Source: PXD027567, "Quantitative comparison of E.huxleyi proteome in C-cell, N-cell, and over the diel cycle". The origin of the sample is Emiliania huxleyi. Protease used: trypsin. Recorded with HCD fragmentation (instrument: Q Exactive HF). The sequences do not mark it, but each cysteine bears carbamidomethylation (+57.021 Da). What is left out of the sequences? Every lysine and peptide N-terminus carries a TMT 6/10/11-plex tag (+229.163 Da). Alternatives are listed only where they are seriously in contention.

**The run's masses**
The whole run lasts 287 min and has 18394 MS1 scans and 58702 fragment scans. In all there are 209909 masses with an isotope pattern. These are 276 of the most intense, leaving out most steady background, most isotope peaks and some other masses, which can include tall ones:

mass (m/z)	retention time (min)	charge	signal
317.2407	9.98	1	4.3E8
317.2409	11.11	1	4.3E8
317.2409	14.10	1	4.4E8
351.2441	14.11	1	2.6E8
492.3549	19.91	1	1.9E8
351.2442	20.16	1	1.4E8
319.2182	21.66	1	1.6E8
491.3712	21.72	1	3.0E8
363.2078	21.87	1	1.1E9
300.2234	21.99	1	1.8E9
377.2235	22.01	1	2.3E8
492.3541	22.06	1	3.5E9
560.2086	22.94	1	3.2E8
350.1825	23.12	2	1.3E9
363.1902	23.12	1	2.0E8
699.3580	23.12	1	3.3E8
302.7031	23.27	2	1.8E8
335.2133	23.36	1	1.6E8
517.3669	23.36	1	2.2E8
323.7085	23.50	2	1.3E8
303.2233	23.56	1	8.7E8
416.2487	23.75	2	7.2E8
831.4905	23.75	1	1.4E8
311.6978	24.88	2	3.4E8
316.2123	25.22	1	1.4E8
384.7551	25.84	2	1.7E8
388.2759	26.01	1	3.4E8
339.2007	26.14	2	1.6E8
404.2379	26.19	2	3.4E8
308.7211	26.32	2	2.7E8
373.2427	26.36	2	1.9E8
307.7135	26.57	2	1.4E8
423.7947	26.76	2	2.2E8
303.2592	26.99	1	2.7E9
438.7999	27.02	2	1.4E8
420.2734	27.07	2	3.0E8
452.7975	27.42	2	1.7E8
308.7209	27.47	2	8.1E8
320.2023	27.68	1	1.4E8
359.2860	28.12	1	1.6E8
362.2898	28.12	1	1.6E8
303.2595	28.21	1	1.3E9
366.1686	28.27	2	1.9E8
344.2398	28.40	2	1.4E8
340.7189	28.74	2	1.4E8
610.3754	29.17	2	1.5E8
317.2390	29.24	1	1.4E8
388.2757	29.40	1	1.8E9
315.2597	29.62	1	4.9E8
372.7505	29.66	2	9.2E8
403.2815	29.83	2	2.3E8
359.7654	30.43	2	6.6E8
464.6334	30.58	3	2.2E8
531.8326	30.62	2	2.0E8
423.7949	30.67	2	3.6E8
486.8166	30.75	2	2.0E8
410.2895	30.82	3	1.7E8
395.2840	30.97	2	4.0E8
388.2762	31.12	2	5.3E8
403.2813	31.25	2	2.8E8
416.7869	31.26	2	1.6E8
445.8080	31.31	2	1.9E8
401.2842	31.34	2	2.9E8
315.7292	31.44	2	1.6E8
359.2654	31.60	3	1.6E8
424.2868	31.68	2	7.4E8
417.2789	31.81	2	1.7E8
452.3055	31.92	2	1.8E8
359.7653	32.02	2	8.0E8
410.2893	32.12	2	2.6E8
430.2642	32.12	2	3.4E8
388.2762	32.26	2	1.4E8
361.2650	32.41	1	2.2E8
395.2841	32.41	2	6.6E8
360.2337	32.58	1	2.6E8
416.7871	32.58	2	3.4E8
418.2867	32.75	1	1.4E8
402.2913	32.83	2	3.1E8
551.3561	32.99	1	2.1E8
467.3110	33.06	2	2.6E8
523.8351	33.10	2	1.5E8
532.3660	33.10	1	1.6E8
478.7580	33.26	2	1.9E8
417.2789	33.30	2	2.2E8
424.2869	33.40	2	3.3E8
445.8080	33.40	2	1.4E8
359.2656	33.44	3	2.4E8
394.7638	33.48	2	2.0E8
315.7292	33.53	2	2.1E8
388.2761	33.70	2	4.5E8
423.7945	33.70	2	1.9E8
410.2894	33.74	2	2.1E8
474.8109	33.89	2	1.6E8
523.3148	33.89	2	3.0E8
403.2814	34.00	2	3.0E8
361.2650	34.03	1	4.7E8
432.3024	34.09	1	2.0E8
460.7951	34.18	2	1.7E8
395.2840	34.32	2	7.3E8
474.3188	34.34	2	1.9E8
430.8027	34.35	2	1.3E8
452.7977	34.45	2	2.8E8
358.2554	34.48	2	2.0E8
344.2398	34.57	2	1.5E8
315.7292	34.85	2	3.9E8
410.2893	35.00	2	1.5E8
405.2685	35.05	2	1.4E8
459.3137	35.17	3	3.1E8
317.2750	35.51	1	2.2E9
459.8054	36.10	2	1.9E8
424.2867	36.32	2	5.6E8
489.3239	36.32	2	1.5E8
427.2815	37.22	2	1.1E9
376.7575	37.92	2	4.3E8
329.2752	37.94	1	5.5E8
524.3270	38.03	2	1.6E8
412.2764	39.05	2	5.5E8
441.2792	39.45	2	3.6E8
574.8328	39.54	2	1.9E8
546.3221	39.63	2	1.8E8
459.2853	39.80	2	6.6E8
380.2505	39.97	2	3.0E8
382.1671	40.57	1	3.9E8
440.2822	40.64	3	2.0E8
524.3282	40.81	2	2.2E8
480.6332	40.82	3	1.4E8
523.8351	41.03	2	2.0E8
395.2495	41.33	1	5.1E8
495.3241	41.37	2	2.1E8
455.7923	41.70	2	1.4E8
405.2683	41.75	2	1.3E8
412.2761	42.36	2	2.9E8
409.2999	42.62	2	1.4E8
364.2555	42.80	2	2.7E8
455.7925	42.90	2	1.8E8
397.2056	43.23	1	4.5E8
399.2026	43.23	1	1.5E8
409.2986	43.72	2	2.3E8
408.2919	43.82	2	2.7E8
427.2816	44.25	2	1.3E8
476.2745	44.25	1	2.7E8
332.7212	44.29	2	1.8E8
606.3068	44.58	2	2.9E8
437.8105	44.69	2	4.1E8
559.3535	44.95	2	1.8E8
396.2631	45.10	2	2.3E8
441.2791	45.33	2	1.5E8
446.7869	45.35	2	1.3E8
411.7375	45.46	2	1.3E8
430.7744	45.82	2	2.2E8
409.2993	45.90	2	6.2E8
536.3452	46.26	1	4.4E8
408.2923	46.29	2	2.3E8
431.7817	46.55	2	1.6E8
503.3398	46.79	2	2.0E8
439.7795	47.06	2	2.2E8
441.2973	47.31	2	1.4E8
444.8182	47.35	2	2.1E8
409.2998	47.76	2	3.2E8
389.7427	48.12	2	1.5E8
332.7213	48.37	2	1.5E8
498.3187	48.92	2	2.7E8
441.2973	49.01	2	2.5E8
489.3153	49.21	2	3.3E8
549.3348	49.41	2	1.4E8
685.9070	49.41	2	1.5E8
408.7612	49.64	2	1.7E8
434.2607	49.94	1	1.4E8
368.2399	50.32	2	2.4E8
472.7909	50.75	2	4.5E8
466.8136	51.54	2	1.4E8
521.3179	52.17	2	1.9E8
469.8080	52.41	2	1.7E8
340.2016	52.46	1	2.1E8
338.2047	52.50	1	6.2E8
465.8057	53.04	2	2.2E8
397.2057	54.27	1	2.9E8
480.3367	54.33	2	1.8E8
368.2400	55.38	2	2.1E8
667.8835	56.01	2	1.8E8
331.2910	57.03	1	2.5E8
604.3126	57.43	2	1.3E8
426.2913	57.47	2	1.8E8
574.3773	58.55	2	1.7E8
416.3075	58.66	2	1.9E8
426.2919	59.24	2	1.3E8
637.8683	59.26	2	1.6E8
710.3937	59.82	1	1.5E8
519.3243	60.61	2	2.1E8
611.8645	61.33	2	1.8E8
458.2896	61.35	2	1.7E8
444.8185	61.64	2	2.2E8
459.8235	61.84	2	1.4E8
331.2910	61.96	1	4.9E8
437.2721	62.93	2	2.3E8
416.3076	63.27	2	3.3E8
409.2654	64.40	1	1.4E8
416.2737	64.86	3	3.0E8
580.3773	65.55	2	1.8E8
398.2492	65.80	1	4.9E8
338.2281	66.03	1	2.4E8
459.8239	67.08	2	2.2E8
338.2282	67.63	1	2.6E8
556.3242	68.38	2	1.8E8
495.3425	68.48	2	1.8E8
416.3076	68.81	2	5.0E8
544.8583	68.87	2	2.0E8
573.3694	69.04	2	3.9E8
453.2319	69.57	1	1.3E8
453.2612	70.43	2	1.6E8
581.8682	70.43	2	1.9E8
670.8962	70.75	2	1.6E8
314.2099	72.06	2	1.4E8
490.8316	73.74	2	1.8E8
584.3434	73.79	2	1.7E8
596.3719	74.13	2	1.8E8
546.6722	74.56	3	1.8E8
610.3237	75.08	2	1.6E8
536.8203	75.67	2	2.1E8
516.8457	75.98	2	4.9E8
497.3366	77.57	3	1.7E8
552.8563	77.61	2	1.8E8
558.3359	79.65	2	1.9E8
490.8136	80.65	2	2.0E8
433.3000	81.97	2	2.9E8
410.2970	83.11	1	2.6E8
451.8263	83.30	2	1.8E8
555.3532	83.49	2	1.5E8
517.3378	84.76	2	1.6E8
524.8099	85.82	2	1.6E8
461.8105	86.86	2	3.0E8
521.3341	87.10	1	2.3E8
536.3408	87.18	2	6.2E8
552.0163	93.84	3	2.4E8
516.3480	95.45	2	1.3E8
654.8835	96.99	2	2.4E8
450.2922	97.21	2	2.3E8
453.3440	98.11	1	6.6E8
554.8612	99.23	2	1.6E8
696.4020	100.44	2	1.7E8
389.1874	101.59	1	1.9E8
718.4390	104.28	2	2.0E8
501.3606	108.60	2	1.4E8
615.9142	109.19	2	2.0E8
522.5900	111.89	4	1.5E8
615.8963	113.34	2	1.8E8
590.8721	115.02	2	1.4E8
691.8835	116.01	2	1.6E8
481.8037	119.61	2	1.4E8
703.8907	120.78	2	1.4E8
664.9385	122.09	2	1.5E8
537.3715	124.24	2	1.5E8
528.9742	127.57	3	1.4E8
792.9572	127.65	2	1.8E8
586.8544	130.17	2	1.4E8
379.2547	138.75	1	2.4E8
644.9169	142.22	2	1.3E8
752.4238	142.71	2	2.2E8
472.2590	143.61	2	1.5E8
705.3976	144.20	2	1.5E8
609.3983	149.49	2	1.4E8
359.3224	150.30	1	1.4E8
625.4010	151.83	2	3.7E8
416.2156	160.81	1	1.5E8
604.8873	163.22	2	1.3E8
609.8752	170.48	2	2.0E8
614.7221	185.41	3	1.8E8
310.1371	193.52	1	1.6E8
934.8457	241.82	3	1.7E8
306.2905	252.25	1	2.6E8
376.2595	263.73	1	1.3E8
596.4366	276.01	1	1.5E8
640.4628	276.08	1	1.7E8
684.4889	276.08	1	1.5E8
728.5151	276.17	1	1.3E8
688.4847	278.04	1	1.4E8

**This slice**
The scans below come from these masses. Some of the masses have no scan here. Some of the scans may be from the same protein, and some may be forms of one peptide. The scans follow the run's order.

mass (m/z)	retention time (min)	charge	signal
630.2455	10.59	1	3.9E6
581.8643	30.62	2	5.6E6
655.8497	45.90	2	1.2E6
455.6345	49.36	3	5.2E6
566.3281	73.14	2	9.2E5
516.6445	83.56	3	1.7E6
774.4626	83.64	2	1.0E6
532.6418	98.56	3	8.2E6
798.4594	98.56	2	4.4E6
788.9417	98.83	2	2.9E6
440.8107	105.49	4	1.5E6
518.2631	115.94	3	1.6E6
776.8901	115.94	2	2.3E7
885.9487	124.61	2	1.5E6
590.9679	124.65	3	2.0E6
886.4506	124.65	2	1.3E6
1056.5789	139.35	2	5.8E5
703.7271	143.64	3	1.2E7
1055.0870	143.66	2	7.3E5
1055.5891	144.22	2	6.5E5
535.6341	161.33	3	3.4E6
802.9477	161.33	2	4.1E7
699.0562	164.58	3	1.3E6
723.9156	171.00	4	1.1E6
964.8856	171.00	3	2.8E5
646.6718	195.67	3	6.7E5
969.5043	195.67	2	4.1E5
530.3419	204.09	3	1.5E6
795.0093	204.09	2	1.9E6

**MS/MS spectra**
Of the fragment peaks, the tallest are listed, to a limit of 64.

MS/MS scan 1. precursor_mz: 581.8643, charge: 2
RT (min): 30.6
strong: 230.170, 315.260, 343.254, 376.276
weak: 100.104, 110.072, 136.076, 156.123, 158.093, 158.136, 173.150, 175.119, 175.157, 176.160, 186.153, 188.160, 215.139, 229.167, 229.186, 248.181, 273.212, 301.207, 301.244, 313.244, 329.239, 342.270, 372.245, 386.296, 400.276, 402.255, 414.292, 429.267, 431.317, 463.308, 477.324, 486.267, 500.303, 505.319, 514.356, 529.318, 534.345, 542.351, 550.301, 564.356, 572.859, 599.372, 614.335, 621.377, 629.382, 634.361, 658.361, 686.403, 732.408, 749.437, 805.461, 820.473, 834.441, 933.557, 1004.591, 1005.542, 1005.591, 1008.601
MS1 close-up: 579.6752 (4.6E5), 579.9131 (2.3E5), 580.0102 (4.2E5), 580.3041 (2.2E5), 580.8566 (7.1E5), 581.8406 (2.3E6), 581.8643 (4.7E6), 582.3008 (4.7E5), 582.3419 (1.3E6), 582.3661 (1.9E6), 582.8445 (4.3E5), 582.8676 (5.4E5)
Annotated peaks:
230.170  intact tag
343.254  b1
376.276  y1
315.260  a1
414.292  b2
820.473  y6
621.377  y4
542.351  b3
534.345  y3
477.324  y2
629.382  b4
514.356  a3
749.437  y5
732.408  y5-NH3
386.296  a2
572.859  p-H2O(2+)
686.403  b5
Candidate: IAQSGTK (prob. 90%)
Protein: Histidine kinase/HSP90-like ATPase domain-containing protein (EHUX00137_LOCUS41615, A0A7S3X1I3)

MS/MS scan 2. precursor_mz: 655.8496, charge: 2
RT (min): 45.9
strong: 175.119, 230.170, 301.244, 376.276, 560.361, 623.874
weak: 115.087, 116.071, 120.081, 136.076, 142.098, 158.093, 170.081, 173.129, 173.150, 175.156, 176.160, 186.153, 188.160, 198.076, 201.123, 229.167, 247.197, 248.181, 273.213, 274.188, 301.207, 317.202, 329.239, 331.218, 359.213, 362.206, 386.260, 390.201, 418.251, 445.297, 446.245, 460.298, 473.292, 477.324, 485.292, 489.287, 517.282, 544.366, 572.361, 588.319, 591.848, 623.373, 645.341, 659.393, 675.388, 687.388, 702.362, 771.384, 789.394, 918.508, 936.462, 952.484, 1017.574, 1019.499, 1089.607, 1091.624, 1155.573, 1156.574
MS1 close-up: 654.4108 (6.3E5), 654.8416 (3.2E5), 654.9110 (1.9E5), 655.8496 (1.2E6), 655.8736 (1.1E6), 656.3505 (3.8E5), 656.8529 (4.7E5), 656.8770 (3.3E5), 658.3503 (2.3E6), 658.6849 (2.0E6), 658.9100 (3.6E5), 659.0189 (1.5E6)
Annotated peaks:
230.170  intact tag
175.119  y1
120.081  immonium F
359.213  b1
331.218  a1
517.282  b3
158.093  y1-NH3
446.245  b2
952.484  y10
588.319  b4
789.394  b7
645.341  b5
702.362  b6
1019.499  b9-H2O
771.384  b7-H2O
274.188  y2
489.287  a3
418.251  a2
936.462  b8
Candidate: ESAAGGSFTVR (prob. 99%)
Protein: Histidine kinase/HSP90-like ATPase domain-containing protein (EHUX00137_LOCUS41615, A0A7S3X1I3)

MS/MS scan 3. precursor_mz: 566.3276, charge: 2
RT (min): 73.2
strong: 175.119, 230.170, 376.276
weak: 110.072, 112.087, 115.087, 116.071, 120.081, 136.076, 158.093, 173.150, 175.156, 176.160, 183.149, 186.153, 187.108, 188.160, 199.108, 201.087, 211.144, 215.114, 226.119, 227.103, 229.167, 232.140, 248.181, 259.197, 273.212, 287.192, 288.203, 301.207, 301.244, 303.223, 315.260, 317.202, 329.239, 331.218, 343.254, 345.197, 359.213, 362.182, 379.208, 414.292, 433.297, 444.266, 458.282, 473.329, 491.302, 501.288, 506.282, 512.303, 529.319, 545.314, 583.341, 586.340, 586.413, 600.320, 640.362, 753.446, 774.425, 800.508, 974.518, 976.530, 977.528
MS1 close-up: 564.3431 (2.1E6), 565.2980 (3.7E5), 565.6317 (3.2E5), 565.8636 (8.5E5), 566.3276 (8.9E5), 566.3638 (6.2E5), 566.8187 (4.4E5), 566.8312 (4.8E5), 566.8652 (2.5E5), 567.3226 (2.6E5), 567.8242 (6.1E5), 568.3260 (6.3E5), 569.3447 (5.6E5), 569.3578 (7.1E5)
Annotated peaks:
230.170  intact tag
175.119  y1
158.093  y1-NH3
287.192  b1
120.081  immonium F
640.362  b5
259.197  a1
215.114  y2-NH3
112.087  immonium R-NH3
512.303  b3
232.140  y2
753.446  b6
379.208  y3
583.341  b4
362.182  y3-NH3
Candidate: GPQAGLFGR (prob. 95%)
Protein: Rubisco LSMT substrate-binding domain-containing protein (EHUX00137_LOCUS35781, A0A7S3TC37)

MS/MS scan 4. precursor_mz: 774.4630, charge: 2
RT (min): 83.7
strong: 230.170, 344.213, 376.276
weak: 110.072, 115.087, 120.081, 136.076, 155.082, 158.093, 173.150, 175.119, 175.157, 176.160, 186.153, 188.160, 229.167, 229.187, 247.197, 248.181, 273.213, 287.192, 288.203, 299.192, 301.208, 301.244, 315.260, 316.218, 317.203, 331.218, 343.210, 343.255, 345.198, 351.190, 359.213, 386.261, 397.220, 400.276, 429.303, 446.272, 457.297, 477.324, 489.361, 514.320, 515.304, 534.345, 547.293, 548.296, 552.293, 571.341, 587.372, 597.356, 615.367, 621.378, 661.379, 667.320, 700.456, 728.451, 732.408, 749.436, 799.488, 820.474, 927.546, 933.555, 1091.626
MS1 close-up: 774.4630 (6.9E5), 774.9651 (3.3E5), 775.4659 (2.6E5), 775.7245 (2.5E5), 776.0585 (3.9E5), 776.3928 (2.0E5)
Against scan 1, this peptide measures about 385.20 Da heavier. Recurring here: that scan's y1, y2, y3, y4, y5 and y6. Moved by the same mass: that scan's b1 to 728.451 (b5 here), b2 to 799.488 (b6 here), b3 to 927.546 (b7 here).
Annotated peaks:
230.170  intact tag
344.213  b1
376.276  y1
615.367  b4
457.297  b2
429.303  a2
621.378  y4
316.218  a1
514.320  b3
820.474  y6
728.451  b5
534.345  y3
587.372  a4
477.324  y2
799.488  b6
700.456  a5
597.356  b4-H2O
927.546  b7
933.555  y7
1091.626  y9
749.436  y5
732.408  y5-NH3
Candidate: NLGTIAQSGTK (prob. 99%)
Protein: Histidine kinase/HSP90-like ATPase domain-containing protein (EHUX00137_LOCUS41615, A0A7S3X1I3)

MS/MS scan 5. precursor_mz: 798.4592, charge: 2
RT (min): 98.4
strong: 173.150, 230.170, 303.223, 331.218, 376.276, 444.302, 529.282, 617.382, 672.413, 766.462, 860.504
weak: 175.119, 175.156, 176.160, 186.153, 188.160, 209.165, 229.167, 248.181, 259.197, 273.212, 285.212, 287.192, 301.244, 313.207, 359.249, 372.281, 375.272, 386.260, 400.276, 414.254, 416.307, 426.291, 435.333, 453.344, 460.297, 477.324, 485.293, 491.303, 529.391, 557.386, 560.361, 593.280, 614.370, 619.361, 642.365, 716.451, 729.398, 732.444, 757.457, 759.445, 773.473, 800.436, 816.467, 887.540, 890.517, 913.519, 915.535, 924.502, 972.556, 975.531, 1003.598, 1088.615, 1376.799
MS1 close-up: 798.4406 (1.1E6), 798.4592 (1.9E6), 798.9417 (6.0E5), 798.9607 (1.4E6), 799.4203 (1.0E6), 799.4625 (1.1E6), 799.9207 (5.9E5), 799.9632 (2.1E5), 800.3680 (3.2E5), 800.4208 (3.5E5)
Annotated peaks:
230.170  intact tag
376.276  y1
331.218  b1
444.302  b2
672.413  b4
766.462  p-CH4SO(2+)
860.504  y7-CH4SO
617.382  y4-CH4SO
303.223  a1
416.307  a2
557.386  b3
477.324  y2
426.291  b2-H2O
816.467  b6
975.531  y8-CH4SO
560.361  y3-CH4SO
529.391  a3
915.535  b7
1088.615  y9-CH4SO
460.297  y2-NH3
887.540  a7
773.473  y6-CH4SO
759.445  b5
972.556  b8
716.451  y5-CH4SO
359.249  y1-NH3
924.502  y7
Candidate: TIIDSGVGM(+15.99)TK (prob. 99%)
Protein: Histidine kinase/HSP90-like ATPase domain-containing protein (EHUX00137_LOCUS41615, A0A7S3X1I3)

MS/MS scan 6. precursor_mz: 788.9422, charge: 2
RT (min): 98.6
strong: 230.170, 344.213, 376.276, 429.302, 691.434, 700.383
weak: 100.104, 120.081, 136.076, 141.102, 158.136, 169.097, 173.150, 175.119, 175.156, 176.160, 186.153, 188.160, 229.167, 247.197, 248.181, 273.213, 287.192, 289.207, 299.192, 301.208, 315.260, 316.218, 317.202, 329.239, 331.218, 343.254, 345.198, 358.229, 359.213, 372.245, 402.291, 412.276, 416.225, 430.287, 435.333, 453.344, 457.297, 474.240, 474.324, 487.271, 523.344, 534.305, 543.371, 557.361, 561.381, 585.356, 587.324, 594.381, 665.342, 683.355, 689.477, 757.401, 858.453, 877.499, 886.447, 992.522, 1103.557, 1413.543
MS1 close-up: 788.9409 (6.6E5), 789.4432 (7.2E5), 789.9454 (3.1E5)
Annotated peaks:
230.170  intact tag
344.213  b1
376.276  y1
691.434  y4
429.302  a2
700.383  b4
523.344  y2
316.218  a1
457.297  b2
886.447  b6
877.499  y6
585.356  b3
858.453  a6
757.401  b5
594.381  y3
120.081  immonium F
557.361  a3
169.097  int. PA
992.522  y7
1103.557  y8-NH3
683.355  b4-NH3
141.102  int. PA-CO
Candidate: NIQDGEPAFK (prob. 99%)
Protein: Uncharacterized protein (EMIHUDRAFT_434557, R1FA64)

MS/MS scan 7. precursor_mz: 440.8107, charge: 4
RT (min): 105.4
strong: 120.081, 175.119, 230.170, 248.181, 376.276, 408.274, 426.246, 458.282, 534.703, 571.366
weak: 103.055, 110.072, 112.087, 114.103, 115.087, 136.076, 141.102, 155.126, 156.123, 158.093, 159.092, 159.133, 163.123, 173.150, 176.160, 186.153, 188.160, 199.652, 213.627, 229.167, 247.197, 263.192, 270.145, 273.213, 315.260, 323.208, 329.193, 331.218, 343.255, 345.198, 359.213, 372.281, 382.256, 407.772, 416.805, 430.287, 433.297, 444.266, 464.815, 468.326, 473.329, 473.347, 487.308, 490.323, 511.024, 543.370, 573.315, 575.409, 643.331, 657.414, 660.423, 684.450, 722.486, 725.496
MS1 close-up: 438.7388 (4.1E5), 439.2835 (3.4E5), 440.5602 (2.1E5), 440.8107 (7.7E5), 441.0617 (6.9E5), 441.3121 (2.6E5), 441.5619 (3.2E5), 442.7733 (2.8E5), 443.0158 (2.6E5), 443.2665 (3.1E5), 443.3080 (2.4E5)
Annotated peaks:
230.170  intact tag
376.276  y1
408.274  b3(2+)
473.347  y4(2+)
343.255  b1
315.260  a1
473.329  y6(3+)
416.805  y3(2+)
464.815  b4(2+)
Candidate: LKDLVKK (prob. 95%)
Protein: Histidine kinase/HSP90-like ATPase domain-containing protein (EHUX00137_LOCUS41615, A0A7S3X1I3)

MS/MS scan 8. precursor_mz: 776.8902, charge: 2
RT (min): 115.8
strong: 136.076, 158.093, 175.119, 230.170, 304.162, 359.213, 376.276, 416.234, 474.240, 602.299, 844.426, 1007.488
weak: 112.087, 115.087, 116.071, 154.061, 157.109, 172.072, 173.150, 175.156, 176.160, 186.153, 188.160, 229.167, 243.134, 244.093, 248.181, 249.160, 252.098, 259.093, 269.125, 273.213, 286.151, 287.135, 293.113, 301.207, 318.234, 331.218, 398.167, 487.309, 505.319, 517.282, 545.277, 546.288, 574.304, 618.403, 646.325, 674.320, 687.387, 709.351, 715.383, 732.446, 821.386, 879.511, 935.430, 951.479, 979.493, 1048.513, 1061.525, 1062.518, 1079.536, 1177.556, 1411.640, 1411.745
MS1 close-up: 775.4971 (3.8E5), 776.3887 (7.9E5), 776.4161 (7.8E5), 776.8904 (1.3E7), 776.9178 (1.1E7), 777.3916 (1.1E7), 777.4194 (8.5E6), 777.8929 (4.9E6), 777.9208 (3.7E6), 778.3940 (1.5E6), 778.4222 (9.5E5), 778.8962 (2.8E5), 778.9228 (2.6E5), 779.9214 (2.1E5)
Annotated peaks:
230.170  intact tag
474.240  b2
175.119  y1
304.162  y2
602.299  b3
844.426  b5
136.076  immonium Y
359.213  b1
158.093  y1-NH3
1007.488  b6
715.383  b4
331.218  a1
709.351  y5
687.387  a4
287.135  y2-NH3
1079.536  y8
112.087  immonium R-NH3
243.134  int. LE
157.109  y1-H2O
244.093  int. DQ
951.479  y7
546.288  y4
1062.518  y8-NH3
259.093  int. EE
979.493  a6
574.304  a3
1061.525  y8-H2O
286.151  y2-H2O
293.113  int. EY
Candidate: EDQLEYLEER (prob. 99%)
Protein: Histidine kinase/HSP90-like ATPase domain-containing protein (EHUX00137_LOCUS41615, A0A7S3X1I3)
Probable second peptide in the scan: ADEEFNIEK, 2+, precursor 776.92. Ions: y1 376.276, b2 416.234, y2 505.319, b3 545.277, y3 618.403, b4 674.320, y4 732.446, b5 821.386, y5 879.511, b6 935.430, b7 1048.513, b8 1177.556

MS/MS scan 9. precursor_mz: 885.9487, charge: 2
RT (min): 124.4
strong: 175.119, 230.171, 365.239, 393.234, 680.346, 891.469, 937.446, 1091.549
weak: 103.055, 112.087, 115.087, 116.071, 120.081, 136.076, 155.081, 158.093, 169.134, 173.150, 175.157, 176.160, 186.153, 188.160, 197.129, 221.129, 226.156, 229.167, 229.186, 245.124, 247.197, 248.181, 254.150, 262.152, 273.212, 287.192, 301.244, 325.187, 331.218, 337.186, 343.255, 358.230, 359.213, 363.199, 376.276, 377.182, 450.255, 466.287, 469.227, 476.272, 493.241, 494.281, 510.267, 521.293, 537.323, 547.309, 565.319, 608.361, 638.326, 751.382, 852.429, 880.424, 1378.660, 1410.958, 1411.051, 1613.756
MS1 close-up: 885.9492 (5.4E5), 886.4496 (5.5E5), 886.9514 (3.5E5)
Annotated peaks:
230.171  intact tag
680.346  b4
393.234  b1
365.239  a1
1091.549  y11
175.119  y1
937.446  b7
891.469  y9
494.281  b2
158.093  y1-NH3
120.081  immonium F
169.134  int. PV-CO
880.424  b6
565.319  b3
751.382  b5
493.241  y4-NH3
476.272  b2-H2O
254.150  int. GPV
466.287  a2
155.081  int. GP
136.076  immonium Y
245.124  y2-NH3
537.323  a3
852.429  a6
638.326  y6
1378.660  y14
262.152  y2
197.129  int. PV
363.199  y3
547.309  b3-H2O
377.182  int. GAFT
325.187  int. PVGA
112.087  immonium R-NH3
510.267  y4
Candidate: YTADAEGPVGAFTSR (prob. 99%)
Protein: Uncharacterized protein (EMIHUDRAFT_434557, R1FA64)

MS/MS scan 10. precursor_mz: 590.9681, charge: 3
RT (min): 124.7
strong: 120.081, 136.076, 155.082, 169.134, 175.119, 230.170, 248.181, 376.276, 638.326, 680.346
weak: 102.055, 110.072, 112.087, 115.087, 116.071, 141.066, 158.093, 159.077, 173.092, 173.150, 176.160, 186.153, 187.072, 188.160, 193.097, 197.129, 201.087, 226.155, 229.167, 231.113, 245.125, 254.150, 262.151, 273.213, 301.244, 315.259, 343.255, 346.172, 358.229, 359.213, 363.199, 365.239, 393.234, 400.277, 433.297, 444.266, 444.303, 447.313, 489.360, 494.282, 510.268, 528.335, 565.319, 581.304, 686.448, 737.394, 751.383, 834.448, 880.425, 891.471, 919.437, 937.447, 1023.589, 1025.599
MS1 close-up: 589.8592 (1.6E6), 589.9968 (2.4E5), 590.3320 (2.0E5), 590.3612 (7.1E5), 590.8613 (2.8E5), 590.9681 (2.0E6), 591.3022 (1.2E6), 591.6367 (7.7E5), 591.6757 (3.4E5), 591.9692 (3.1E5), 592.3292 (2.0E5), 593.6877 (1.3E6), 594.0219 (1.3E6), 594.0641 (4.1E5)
The same neutral mass as scan 9, at another charge and at about the same time. Shared peaks include that scan's b6, b7, y1, y2, y3, y4, y6 and y9.
Annotated peaks:
230.170  intact tag
638.326  y6
169.134  int. PV-CO
680.346  b4
175.119  y1
155.082  int. GP
120.081  immonium F
136.076  immonium Y
102.055  immonium E
158.093  y1-NH3
751.383  b5
393.234  b1
581.304  y5
510.268  y4
494.282  b2
937.447  b7
737.394  y7
565.319  b3
197.129  int. PV
201.087  int. AE
254.150  int. GPV
363.199  y3
245.125  y2-NH3
880.425  b6
834.448  y8
262.151  y2
187.072  int. AD
891.471  y9
346.172  y3-NH3
365.239  a1
173.092  int. TA
919.437  b7-H2O
159.077  int. AD-CO
112.087  immonium R-NH3
Candidate: YTADAEGPVGAFTSR (prob. 99%)
Protein: Uncharacterized protein (EMIHUDRAFT_434557, R1FA64)

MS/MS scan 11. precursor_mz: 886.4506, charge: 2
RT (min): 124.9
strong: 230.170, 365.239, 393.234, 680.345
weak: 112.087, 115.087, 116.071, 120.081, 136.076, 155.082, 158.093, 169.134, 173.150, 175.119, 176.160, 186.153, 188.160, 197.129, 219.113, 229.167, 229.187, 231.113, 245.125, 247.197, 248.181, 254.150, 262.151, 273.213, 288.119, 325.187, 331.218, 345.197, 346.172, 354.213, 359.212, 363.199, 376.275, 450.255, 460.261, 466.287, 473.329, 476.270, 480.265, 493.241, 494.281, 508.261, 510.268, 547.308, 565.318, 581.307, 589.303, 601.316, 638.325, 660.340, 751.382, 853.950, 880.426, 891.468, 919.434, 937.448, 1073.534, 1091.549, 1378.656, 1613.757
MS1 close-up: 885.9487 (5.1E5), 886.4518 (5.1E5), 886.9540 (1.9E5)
Annotated peaks:
230.170  intact tag
680.345  b4
393.234  b1
365.239  a1
891.468  y9
175.119  y1
1091.549  y11
494.281  b2
120.081  immonium F
937.448  b7
158.093  y1-NH3
880.426  b6
169.134  int. PV-CO
565.318  b3
136.076  immonium Y
751.382  b5
262.151  y2
466.287  a2
638.325  y6
245.125  y2-NH3
493.241  y4-NH3
254.150  int. GPV
155.082  int. GP
197.129  int. PV
476.270  b2-H2O
510.268  y4
112.087  immonium R-NH3
547.308  b3-H2O
1378.656  y14
581.307  y5
325.187  int. PVGA
363.199  y3
919.434  b7-H2O
1073.534  y11-H2O
346.172  y3-NH3
288.119  int. TAD
219.113  int. AF
Candidate: YTADAEGPVGAFTSR selected as M+1 (prob. 99%)
Protein: Uncharacterized protein (EMIHUDRAFT_434557, R1FA64)

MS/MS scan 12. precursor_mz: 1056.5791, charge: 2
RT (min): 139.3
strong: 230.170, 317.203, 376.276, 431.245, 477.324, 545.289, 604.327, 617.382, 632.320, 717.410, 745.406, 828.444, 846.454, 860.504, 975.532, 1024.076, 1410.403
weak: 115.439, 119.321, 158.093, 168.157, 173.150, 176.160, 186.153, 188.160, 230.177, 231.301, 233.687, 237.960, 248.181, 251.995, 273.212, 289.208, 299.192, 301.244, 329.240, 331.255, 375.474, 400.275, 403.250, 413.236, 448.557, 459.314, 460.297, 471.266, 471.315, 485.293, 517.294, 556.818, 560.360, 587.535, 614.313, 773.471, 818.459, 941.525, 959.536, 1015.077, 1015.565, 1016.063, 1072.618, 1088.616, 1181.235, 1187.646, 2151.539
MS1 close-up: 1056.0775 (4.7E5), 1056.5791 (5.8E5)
Annotated peaks:
230.170  intact tag
376.276  y1
632.320  b4
860.504  y7-CH4SO
617.382  y4-CH4SO
431.245  b2
545.289  b3
477.324  y2
604.327  a4
745.406  b5
317.203  b1
1024.076  p-CH4SO(2+)
975.532  y8-CH4SO
828.444  b6-H2O
846.454  b6
717.410  a5
517.294  a3
959.536  b7
560.360  y3-CH4SO
1187.646  b9
1072.618  b8
941.525  b7-H2O
818.459  a6
289.208  a1
1088.616  y9-CH4SO
773.471  y6-CH4SO
403.250  a2
459.314  y2-H2O
460.297  y2-NH3
413.236  b2-H2O
614.313  b4-H2O
Candidate: SNNSLTIIDSGVGM(+15.99)TK selected as M+1 (prob. 99%)
Protein: Histidine kinase/HSP90-like ATPase domain-containing protein (EHUX00137_LOCUS41615, A0A7S3X1I3)

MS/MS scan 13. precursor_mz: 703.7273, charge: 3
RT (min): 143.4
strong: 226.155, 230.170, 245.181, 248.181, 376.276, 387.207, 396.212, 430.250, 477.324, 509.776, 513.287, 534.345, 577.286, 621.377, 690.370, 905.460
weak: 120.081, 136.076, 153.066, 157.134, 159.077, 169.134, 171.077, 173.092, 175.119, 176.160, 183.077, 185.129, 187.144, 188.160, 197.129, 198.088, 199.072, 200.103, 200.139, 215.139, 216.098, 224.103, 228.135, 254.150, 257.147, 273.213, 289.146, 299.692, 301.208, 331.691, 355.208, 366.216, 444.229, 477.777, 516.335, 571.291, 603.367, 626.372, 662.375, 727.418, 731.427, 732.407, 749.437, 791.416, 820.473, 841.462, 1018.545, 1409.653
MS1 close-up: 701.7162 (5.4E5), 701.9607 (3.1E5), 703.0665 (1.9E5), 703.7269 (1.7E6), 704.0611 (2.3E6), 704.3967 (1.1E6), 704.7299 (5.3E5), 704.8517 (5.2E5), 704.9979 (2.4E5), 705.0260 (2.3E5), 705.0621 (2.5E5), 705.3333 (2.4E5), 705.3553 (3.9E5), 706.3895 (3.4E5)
Against scan 4, the neutral mass is about 561.25 Da heavier. Recurring here: scan 4's y1, y2, y3, y4, y5 and y6. Moved by the same mass: scan 4's b1 to 905.460 (b6 here), b2 to 1018.545 (b7 here).
Annotated peaks:
230.170  intact tag
376.276  y1
534.345  y3
621.377  y4
577.286  b3
905.460  b6
477.324  y2
430.250  b2
690.370  b4
513.287  b3-CH4SO
820.473  y6
216.098  int. TN
603.367  y4-H2O
749.437  y5
301.208  b1
198.088  int. TN-H2O
841.462  b6-CH4SO
228.135  int. NL
187.144  int. IT-CO
626.372  b4-CH4SO
200.139  int. NL-CO
200.103  int. AQ
732.407  y5-NH3
159.077  int. GT
516.335  y3-H2O
185.129  int. IA
791.416  b5
366.216  y5-H2O(2+)
662.375  a4
197.129  int. IT-H2O
1018.545  b7
215.139  int. IT
157.134  int. IA-CO
731.427  y5-H2O
273.213  a1
727.418  b5-CH4SO
Candidate: AEM(+15.99)ITNLGTIAQSGTK (prob. 99%)
Protein: Histidine kinase/HSP90-like ATPase domain-containing protein (EHUX00137_LOCUS41615, A0A7S3X1I3)

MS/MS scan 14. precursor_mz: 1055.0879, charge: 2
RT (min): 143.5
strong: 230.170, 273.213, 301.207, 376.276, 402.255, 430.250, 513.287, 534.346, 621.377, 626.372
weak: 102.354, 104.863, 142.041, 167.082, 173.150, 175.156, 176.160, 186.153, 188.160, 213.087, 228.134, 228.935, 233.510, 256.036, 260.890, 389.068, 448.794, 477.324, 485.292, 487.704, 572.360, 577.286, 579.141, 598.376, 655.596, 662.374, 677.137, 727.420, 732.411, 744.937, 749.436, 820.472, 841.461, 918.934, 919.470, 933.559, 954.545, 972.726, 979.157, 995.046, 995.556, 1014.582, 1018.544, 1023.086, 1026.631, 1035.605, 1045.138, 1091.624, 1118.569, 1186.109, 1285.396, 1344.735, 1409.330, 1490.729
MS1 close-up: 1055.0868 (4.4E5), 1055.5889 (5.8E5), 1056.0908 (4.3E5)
Same neutral mass as scan 13, in a different charge state and at about the same time. The peaks in common include scan 13's b3, b7, y1, y2, y3, y4, y5 and y6.
Annotated peaks:
230.170  intact tag
430.250  b2
513.287  b3-CH4SO
301.207  b1
376.276  y1
621.377  y4
402.255  a2
273.213  a1
626.372  b4-CH4SO
534.346  y3
820.472  y6
841.461  b6-CH4SO
577.286  b3
1091.624  y9
1023.086  p-CH4SO(2+)
477.324  y2
954.545  b7-CH4SO
732.411  y5-NH3
749.436  y5
933.559  y7
727.420  b5-CH4SO
1018.544  b7
228.134  int. NL
Candidate: AEM(+15.99)ITNLGTIAQSGTK (prob. 99%)
Protein: Histidine kinase/HSP90-like ATPase domain-containing protein (EHUX00137_LOCUS41615, A0A7S3X1I3)

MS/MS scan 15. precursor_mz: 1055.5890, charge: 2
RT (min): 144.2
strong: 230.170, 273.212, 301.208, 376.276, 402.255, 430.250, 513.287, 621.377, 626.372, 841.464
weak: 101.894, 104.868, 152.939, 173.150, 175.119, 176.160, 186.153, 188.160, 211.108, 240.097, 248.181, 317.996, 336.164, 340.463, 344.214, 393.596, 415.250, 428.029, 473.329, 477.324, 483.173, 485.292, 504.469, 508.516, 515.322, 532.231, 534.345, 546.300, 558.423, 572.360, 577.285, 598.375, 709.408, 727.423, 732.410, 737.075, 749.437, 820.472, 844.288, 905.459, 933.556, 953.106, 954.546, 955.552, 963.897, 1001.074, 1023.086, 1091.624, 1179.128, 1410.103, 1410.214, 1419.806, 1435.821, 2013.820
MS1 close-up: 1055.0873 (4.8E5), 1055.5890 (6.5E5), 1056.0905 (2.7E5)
Annotated peaks:
230.170  intact tag
430.250  b2
513.287  b3-CH4SO
376.276  y1
301.208  b1
273.212  a1
621.377  y4
402.255  a2
626.372  b4-CH4SO
841.464  b6-CH4SO
1091.624  y9
1023.086  p-CH4SO(2+)
534.345  y3
577.285  b3
477.324  y2
820.472  y6
727.423  b5-CH4SO
732.410  y5-NH3
933.556  y7
955.552  b7-CH4SO isotope
954.546  b7-CH4SO
749.437  y5
905.459  b6
1419.806  y12
Candidate: AEM(+15.99)ITNLGTIAQSGTK selected as M+1 (prob. 99%)
Protein: Histidine kinase/HSP90-like ATPase domain-containing protein (EHUX00137_LOCUS41615, A0A7S3X1I3)

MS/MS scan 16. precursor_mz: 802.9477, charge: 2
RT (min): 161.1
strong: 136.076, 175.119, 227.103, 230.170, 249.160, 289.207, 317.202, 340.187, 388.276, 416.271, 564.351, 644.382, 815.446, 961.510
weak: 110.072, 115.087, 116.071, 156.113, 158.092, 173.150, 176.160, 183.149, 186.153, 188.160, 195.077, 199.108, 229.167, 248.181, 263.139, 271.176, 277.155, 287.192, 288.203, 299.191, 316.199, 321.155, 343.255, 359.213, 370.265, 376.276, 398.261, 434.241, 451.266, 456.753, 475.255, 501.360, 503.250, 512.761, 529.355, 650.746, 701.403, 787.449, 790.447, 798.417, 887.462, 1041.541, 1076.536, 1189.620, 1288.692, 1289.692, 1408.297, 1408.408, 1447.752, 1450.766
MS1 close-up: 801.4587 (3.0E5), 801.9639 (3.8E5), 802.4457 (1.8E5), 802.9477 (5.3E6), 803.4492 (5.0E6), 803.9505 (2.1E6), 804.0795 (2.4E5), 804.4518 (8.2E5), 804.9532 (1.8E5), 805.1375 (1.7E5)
Annotated peaks:
230.170  intact tag
317.202  b1
961.510  y8
175.119  y1
644.382  b4
815.446  b6
227.103  int. PE
416.271  b2
564.351  y4
289.207  a1
388.276  a2
249.160  int. LY-CO
136.076  immonium Y
340.187  int. PEL
199.108  int. PE-CO
1041.541  b8
790.447  y6
529.355  b3
277.155  int. LY
434.241  y3-NH3
271.176  y2-NH3
288.203  y2
158.092  y1-NH3
1076.536  y9
701.403  b5
398.261  b2-H2O
451.266  y3
787.449  a6
503.250  int. PELY
798.417  b6-NH3
1189.620  y10
501.360  a3
887.462  y7-NH3
1289.692  y11 isotope
1288.692  y11
Candidate: SVLDGNPELYIR (prob. 99%)
Protein: Histidine kinase/HSP90-like ATPase domain-containing protein (EHUX00137_LOCUS41615, A0A7S3X1I3)

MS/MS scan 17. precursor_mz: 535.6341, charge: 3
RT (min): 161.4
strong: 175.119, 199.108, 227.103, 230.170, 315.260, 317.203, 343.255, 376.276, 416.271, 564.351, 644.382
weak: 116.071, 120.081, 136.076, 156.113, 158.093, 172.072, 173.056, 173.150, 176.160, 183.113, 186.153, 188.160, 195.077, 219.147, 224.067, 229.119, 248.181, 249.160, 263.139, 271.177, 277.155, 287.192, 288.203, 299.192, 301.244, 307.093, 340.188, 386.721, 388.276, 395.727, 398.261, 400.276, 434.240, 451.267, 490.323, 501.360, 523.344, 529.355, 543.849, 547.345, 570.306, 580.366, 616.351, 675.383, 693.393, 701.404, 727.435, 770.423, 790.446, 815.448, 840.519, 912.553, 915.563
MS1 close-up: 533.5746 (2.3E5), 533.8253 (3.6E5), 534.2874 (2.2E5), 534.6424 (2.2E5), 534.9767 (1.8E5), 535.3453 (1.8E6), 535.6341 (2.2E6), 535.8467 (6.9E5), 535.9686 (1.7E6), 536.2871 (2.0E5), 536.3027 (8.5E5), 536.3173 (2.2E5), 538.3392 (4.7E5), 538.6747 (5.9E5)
The same neutral mass as scan 16, in a different charge state and at about the same time. Recurring here: that scan's b4, b5, b6, y1, y2, y3, y4 and y6.
Annotated peaks:
230.170  intact tag
416.271  b2
564.351  y4
175.119  y1
317.203  b1
199.108  int. PE-CO
227.103  int. PE
644.382  b4
529.355  b3
693.393  y5
451.267  y3
136.076  immonium Y
388.276  a2
249.160  int. LY-CO
271.177  y2-NH3
675.383  y5-H2O
701.404  b5
790.446  y6
288.203  y2
340.188  int. PEL
158.093  y1-NH3
398.261  b2-H2O
277.155  int. LY
229.119  int. LD
395.727  y6(2+)
386.721  y6-H2O(2+)
434.240  y3-NH3
172.072  int. GN
501.360  a3
815.448  b6
173.056  int. DG
Candidate: SVLDGNPELYIR (prob. 99%)
Protein: Histidine kinase/HSP90-like ATPase domain-containing protein (EHUX00137_LOCUS41615, A0A7S3X1I3)

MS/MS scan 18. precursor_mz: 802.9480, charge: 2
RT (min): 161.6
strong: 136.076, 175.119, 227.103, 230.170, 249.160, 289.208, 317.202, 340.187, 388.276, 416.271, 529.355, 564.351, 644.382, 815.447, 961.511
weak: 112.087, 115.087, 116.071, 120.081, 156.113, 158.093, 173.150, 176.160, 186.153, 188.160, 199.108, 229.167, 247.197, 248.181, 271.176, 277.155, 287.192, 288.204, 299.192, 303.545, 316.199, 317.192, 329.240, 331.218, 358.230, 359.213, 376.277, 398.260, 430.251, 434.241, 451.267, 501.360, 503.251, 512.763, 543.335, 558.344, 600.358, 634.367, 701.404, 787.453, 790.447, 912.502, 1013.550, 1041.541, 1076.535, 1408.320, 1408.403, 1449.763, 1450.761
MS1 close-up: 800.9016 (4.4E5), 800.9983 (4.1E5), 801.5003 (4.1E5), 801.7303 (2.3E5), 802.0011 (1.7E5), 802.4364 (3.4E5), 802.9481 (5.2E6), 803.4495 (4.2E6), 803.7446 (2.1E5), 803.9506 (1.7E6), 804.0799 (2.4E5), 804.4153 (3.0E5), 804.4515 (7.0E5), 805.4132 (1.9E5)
Same precursor as scan 16. The peaks in common include that scan's b8, y1, y2, y3, y4, y6, y8 and y9.
Annotated peaks:
230.170  intact tag
317.202  b1
961.511  y8
175.119  y1
644.382  b4
416.271  b2
227.103  int. PE
815.447  b6
564.351  y4
289.208  a1
136.076  immonium Y
529.355  b3
388.276  a2
340.187  int. PEL
249.160  int. LY-CO
199.108  int. PE-CO
158.093  y1-NH3
398.260  b2-H2O
271.176  y2-NH3
277.155  int. LY
1041.541  b8
701.404  b5
434.241  y3-NH3
790.447  y6
288.204  y2
1076.535  y9
503.251  int. PELY
787.453  a6
112.087  immonium R-NH3
451.267  y3
501.360  a3
1013.550  a8
912.502  b7
Candidate: SVLDGNPELYIR (prob. 99%)
Protein: Histidine kinase/HSP90-like ATPase domain-containing protein (EHUX00137_LOCUS41615, A0A7S3X1I3)

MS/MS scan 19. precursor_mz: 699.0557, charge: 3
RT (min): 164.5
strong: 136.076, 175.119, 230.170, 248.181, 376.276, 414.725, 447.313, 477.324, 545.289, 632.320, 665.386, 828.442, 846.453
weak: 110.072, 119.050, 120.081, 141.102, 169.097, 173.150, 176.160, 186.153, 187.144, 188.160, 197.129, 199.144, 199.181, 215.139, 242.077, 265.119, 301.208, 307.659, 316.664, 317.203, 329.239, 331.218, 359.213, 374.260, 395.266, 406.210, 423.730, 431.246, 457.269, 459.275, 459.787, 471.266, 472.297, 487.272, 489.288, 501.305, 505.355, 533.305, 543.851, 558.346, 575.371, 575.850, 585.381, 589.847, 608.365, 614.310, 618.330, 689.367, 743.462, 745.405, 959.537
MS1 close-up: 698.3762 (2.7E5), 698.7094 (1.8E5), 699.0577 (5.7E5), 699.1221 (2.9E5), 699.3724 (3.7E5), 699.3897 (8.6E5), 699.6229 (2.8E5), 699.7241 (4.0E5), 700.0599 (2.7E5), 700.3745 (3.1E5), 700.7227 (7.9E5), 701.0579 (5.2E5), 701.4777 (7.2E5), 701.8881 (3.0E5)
Annotated peaks:
230.170  intact tag
376.276  y1
477.324  y2
665.386  y4
828.442  b6-H2O
632.320  b4
846.453  b6
545.289  b3
608.365  y3
959.537  b7
745.405  b5
614.310  b4-H2O
431.246  b2
317.203  b1
Candidate: SNNSLTIIDSGVGMTK (prob. 99%)
Protein: Histidine kinase/HSP90-like ATPase domain-containing protein (EHUX00137_LOCUS41615, A0A7S3X1I3)

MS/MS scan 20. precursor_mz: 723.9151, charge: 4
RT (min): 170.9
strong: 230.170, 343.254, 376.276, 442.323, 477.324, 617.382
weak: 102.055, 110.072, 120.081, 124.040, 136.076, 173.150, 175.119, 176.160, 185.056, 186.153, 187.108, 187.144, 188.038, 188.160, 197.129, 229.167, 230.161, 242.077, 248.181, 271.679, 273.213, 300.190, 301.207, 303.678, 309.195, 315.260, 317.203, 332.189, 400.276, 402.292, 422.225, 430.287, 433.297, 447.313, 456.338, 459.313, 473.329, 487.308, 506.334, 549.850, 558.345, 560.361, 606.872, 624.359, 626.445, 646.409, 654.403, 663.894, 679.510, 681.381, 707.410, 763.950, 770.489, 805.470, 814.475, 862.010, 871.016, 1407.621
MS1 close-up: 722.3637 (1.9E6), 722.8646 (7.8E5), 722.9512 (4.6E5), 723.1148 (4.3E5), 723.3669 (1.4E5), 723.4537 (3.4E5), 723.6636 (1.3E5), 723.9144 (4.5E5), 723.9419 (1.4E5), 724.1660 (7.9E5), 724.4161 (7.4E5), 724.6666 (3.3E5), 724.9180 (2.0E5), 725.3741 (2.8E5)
Annotated peaks:
230.170  intact tag
376.276  y1
617.382  y4-CH4SO
477.324  y2
343.254  b1
442.323  b2
805.470  b11-H2O(2+)
315.260  a1
560.361  y3-CH4SO
681.381  y4
814.475  b11(2+)
303.678  y3-H2O(2+)
654.403  b4
606.872  b7(2+)
332.189  y4-H2O(2+)
707.410  b9(2+)
459.313  y2-H2O
663.894  b8(2+)
763.950  b10(2+)
230.161  y2-H2O(2+)
506.334  b5(2+)
862.010  b12-H2O(2+)
871.016  b12(2+)
549.850  b6(2+)
624.359  y3
197.129  int. VP
Candidate: LVPDKSNNSLTIIDSGVGM(+15.99)TK (prob. 99%)
Protein: Histidine kinase/HSP90-like ATPase domain-containing protein (EHUX00137_LOCUS41615, A0A7S3X1I3)

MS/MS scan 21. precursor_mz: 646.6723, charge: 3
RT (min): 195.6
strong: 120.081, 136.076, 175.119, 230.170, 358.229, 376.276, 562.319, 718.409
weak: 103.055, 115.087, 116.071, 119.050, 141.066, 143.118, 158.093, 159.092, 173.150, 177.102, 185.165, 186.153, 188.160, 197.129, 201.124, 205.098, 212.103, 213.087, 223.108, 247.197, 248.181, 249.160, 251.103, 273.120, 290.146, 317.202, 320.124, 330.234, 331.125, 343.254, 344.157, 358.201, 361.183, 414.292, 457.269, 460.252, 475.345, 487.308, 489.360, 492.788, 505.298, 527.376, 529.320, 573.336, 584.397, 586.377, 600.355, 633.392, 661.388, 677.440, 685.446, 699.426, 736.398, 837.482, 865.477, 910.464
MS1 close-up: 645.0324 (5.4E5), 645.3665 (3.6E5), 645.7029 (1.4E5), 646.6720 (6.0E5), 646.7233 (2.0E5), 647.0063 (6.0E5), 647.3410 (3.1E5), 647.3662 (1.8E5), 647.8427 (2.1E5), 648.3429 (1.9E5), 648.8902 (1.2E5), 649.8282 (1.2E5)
Annotated peaks:
136.076  immonium Y
120.081  immonium F
230.170  intact tag
175.119  y1
562.319  b3
718.409  b5
358.229  b1
460.252  y4
573.336  y5
661.388  b4
865.477  b6
361.183  y3
223.108  int. YS-CO
158.093  y1-NH3
505.298  b2
177.102  int. FG-CO
633.392  a4
837.482  a6
290.146  y2
273.120  y2-NH3
251.103  int. YS
330.234  a1
344.157  y3-NH3
910.464  y8
736.398  y6
205.098  int. FG
Candidate: QFGVGFYSSYLVADR (prob. 99%)
Protein: Histidine kinase/HSP90-like ATPase domain-containing protein (EHUX00137_LOCUS41615, A0A7S3X1I3)

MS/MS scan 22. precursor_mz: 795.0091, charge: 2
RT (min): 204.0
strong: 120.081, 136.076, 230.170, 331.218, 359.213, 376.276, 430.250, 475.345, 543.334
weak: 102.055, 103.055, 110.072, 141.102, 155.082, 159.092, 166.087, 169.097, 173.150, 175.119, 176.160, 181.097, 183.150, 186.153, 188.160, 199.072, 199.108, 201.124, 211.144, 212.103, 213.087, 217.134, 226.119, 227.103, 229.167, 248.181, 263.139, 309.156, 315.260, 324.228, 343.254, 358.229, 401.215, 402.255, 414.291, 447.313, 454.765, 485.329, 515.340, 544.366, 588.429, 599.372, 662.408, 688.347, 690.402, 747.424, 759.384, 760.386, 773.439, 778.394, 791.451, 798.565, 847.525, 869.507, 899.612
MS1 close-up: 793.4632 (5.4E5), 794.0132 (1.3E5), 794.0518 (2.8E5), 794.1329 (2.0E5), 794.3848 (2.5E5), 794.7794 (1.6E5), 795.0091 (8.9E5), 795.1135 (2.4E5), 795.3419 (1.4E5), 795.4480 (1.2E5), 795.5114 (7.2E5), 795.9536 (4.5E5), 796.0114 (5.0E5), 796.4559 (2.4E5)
Annotated peaks:
230.170  intact tag
376.276  y1
430.250  b2
120.081  immonium F
359.213  b1
543.334  b3
475.345  y2
331.218  a1
690.402  b4
798.565  y5
588.429  y3
183.150  int. PI-CO
402.255  a2
211.144  int. PI
515.340  a3
791.451  b5
324.228  int. PIL
662.408  a4
773.439  b5-H2O
199.108  int. TP
181.097  int. TP-H2O
102.055  immonium E
899.612  y6
Candidate: EALFTPILVK (prob. 99%)
Protein: Uncharacterized protein (EMIHUDRAFT_434557, R1FA64)

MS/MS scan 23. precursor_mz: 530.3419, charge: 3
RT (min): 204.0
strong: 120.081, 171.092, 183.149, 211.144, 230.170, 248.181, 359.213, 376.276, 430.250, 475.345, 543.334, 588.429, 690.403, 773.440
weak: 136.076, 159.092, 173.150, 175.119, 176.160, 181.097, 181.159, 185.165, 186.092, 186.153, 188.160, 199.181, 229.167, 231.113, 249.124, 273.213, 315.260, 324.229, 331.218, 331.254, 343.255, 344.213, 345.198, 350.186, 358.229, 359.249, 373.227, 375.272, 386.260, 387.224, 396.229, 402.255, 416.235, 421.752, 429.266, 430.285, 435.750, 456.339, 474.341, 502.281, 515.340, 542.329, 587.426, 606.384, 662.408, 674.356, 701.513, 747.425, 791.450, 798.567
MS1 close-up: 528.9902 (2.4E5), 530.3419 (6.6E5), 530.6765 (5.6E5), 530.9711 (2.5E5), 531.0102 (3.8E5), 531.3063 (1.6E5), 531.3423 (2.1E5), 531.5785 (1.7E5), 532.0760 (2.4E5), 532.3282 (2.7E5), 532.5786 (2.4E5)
The same neutral mass as scan 22, at another charge and at about the same time. Recurring here: that scan's b2, b3, b4, b5, y1, y2, y3 and y5.
Annotated peaks:
376.276  y1
230.170  intact tag
475.345  y2
183.149  int. PI-CO
543.334  b3
120.081  immonium F
588.429  y3
430.250  b2
211.144  int. PI
359.213  b1
773.440  b5-H2O
690.403  b4
791.450  b5
231.113  int. FT-H2O
515.340  a3
402.255  a2
331.218  a1
324.229  int. PIL
701.513  y4
662.408  a4
798.567  y5
249.124  int. FT
359.249  y1-NH3
Candidate: EALFTPILVK (prob. 99%)
Protein: Uncharacterized protein (EMIHUDRAFT_434557, R1FA64)

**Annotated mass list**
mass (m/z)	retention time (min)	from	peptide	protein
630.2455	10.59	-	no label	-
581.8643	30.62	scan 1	IAQSGTK	Histidine kinase/HSP90-like ATPase domain-containing protein (A0A7S3X1I3)
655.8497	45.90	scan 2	ESAAGGSFTVR	Histidine kinase/HSP90-like ATPase domain-containing protein (A0A7S3X1I3)
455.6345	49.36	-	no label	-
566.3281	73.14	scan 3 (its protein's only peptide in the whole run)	GPQAGLFGR	Rubisco LSMT substrate-binding domain-containing protein (A0A7S3TC37) (rests on one peptide)
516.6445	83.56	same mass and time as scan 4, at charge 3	NLGTIAQSGTK	Histidine kinase/HSP90-like ATPase domain-containing protein (A0A7S3X1I3)
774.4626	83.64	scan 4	NLGTIAQSGTK	Histidine kinase/HSP90-like ATPase domain-containing protein (A0A7S3X1I3)
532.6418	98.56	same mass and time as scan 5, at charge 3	TIIDSGVGM(+15.99)TK	Histidine kinase/HSP90-like ATPase domain-containing protein (A0A7S3X1I3)
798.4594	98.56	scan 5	TIIDSGVGM(+15.99)TK	Histidine kinase/HSP90-like ATPase domain-containing protein (A0A7S3X1I3)
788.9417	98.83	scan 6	NIQDGEPAFK	Uncharacterized protein (R1FA64)
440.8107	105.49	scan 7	LKDLVKK	Histidine kinase/HSP90-like ATPase domain-containing protein (A0A7S3X1I3)
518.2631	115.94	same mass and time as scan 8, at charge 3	EDQLEYLEER	Histidine kinase/HSP90-like ATPase domain-containing protein (A0A7S3X1I3)
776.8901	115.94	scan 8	EDQLEYLEER	Histidine kinase/HSP90-like ATPase domain-containing protein (A0A7S3X1I3)
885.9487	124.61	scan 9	YTADAEGPVGAFTSR	Uncharacterized protein (R1FA64)
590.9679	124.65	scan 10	YTADAEGPVGAFTSR	Uncharacterized protein (R1FA64)
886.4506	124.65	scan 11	YTADAEGPVGAFTSR selected as M+1	Uncharacterized protein (R1FA64)
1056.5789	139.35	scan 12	SNNSLTIIDSGVGM(+15.99)TK selected as M+1	Histidine kinase/HSP90-like ATPase domain-containing protein (A0A7S3X1I3)
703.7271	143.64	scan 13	AEM(+15.99)ITNLGTIAQSGTK	Histidine kinase/HSP90-like ATPase domain-containing protein (A0A7S3X1I3)
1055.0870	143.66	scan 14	AEM(+15.99)ITNLGTIAQSGTK	Histidine kinase/HSP90-like ATPase domain-containing protein (A0A7S3X1I3)
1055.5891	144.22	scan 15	AEM(+15.99)ITNLGTIAQSGTK selected as M+1	Histidine kinase/HSP90-like ATPase domain-containing protein (A0A7S3X1I3)
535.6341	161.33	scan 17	SVLDGNPELYIR	Histidine kinase/HSP90-like ATPase domain-containing protein (A0A7S3X1I3)
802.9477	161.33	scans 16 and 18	SVLDGNPELYIR	Histidine kinase/HSP90-like ATPase domain-containing protein (A0A7S3X1I3)
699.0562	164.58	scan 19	SNNSLTIIDSGVGMTK	Histidine kinase/HSP90-like ATPase domain-containing protein (A0A7S3X1I3)
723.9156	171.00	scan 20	LVPDKSNNSLTIIDSGVGM(+15.99)TK	Histidine kinase/HSP90-like ATPase domain-containing protein (A0A7S3X1I3)
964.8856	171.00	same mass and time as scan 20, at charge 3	LVPDKSNNSLTIIDSGVGM(+15.99)TK	Histidine kinase/HSP90-like ATPase domain-containing protein (A0A7S3X1I3)
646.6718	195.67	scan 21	QFGVGFYSSYLVADR	Histidine kinase/HSP90-like ATPase domain-containing protein (A0A7S3X1I3)
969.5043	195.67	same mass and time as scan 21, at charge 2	QFGVGFYSSYLVADR	Histidine kinase/HSP90-like ATPase domain-containing protein (A0A7S3X1I3)
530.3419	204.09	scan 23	EALFTPILVK	Uncharacterized protein (R1FA64)
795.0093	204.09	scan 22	EALFTPILVK	Uncharacterized protein (R1FA64)

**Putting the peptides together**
- Scans 1, 2, 4, 5, 7, 8, 12, 13, 14, 15, 16, 17, 18, 19, 20 and 21: 11 peptides of Histidine kinase/HSP90-like ATPase domain-containing protein (EHUX00137_LOCUS41615, A0A7S3X1I3). These scans cover residues 70-118, 135-149, 165-175, 195-204 and 206-212 of its 719 residues.
- Scans 6, 9, 10, 11, 22 and 23: 3 peptides of Uncharacterized protein (EMIHUDRAFT_434557, R1FA64). These scans cover residues 69-83 and 113-132 of its 156 residues.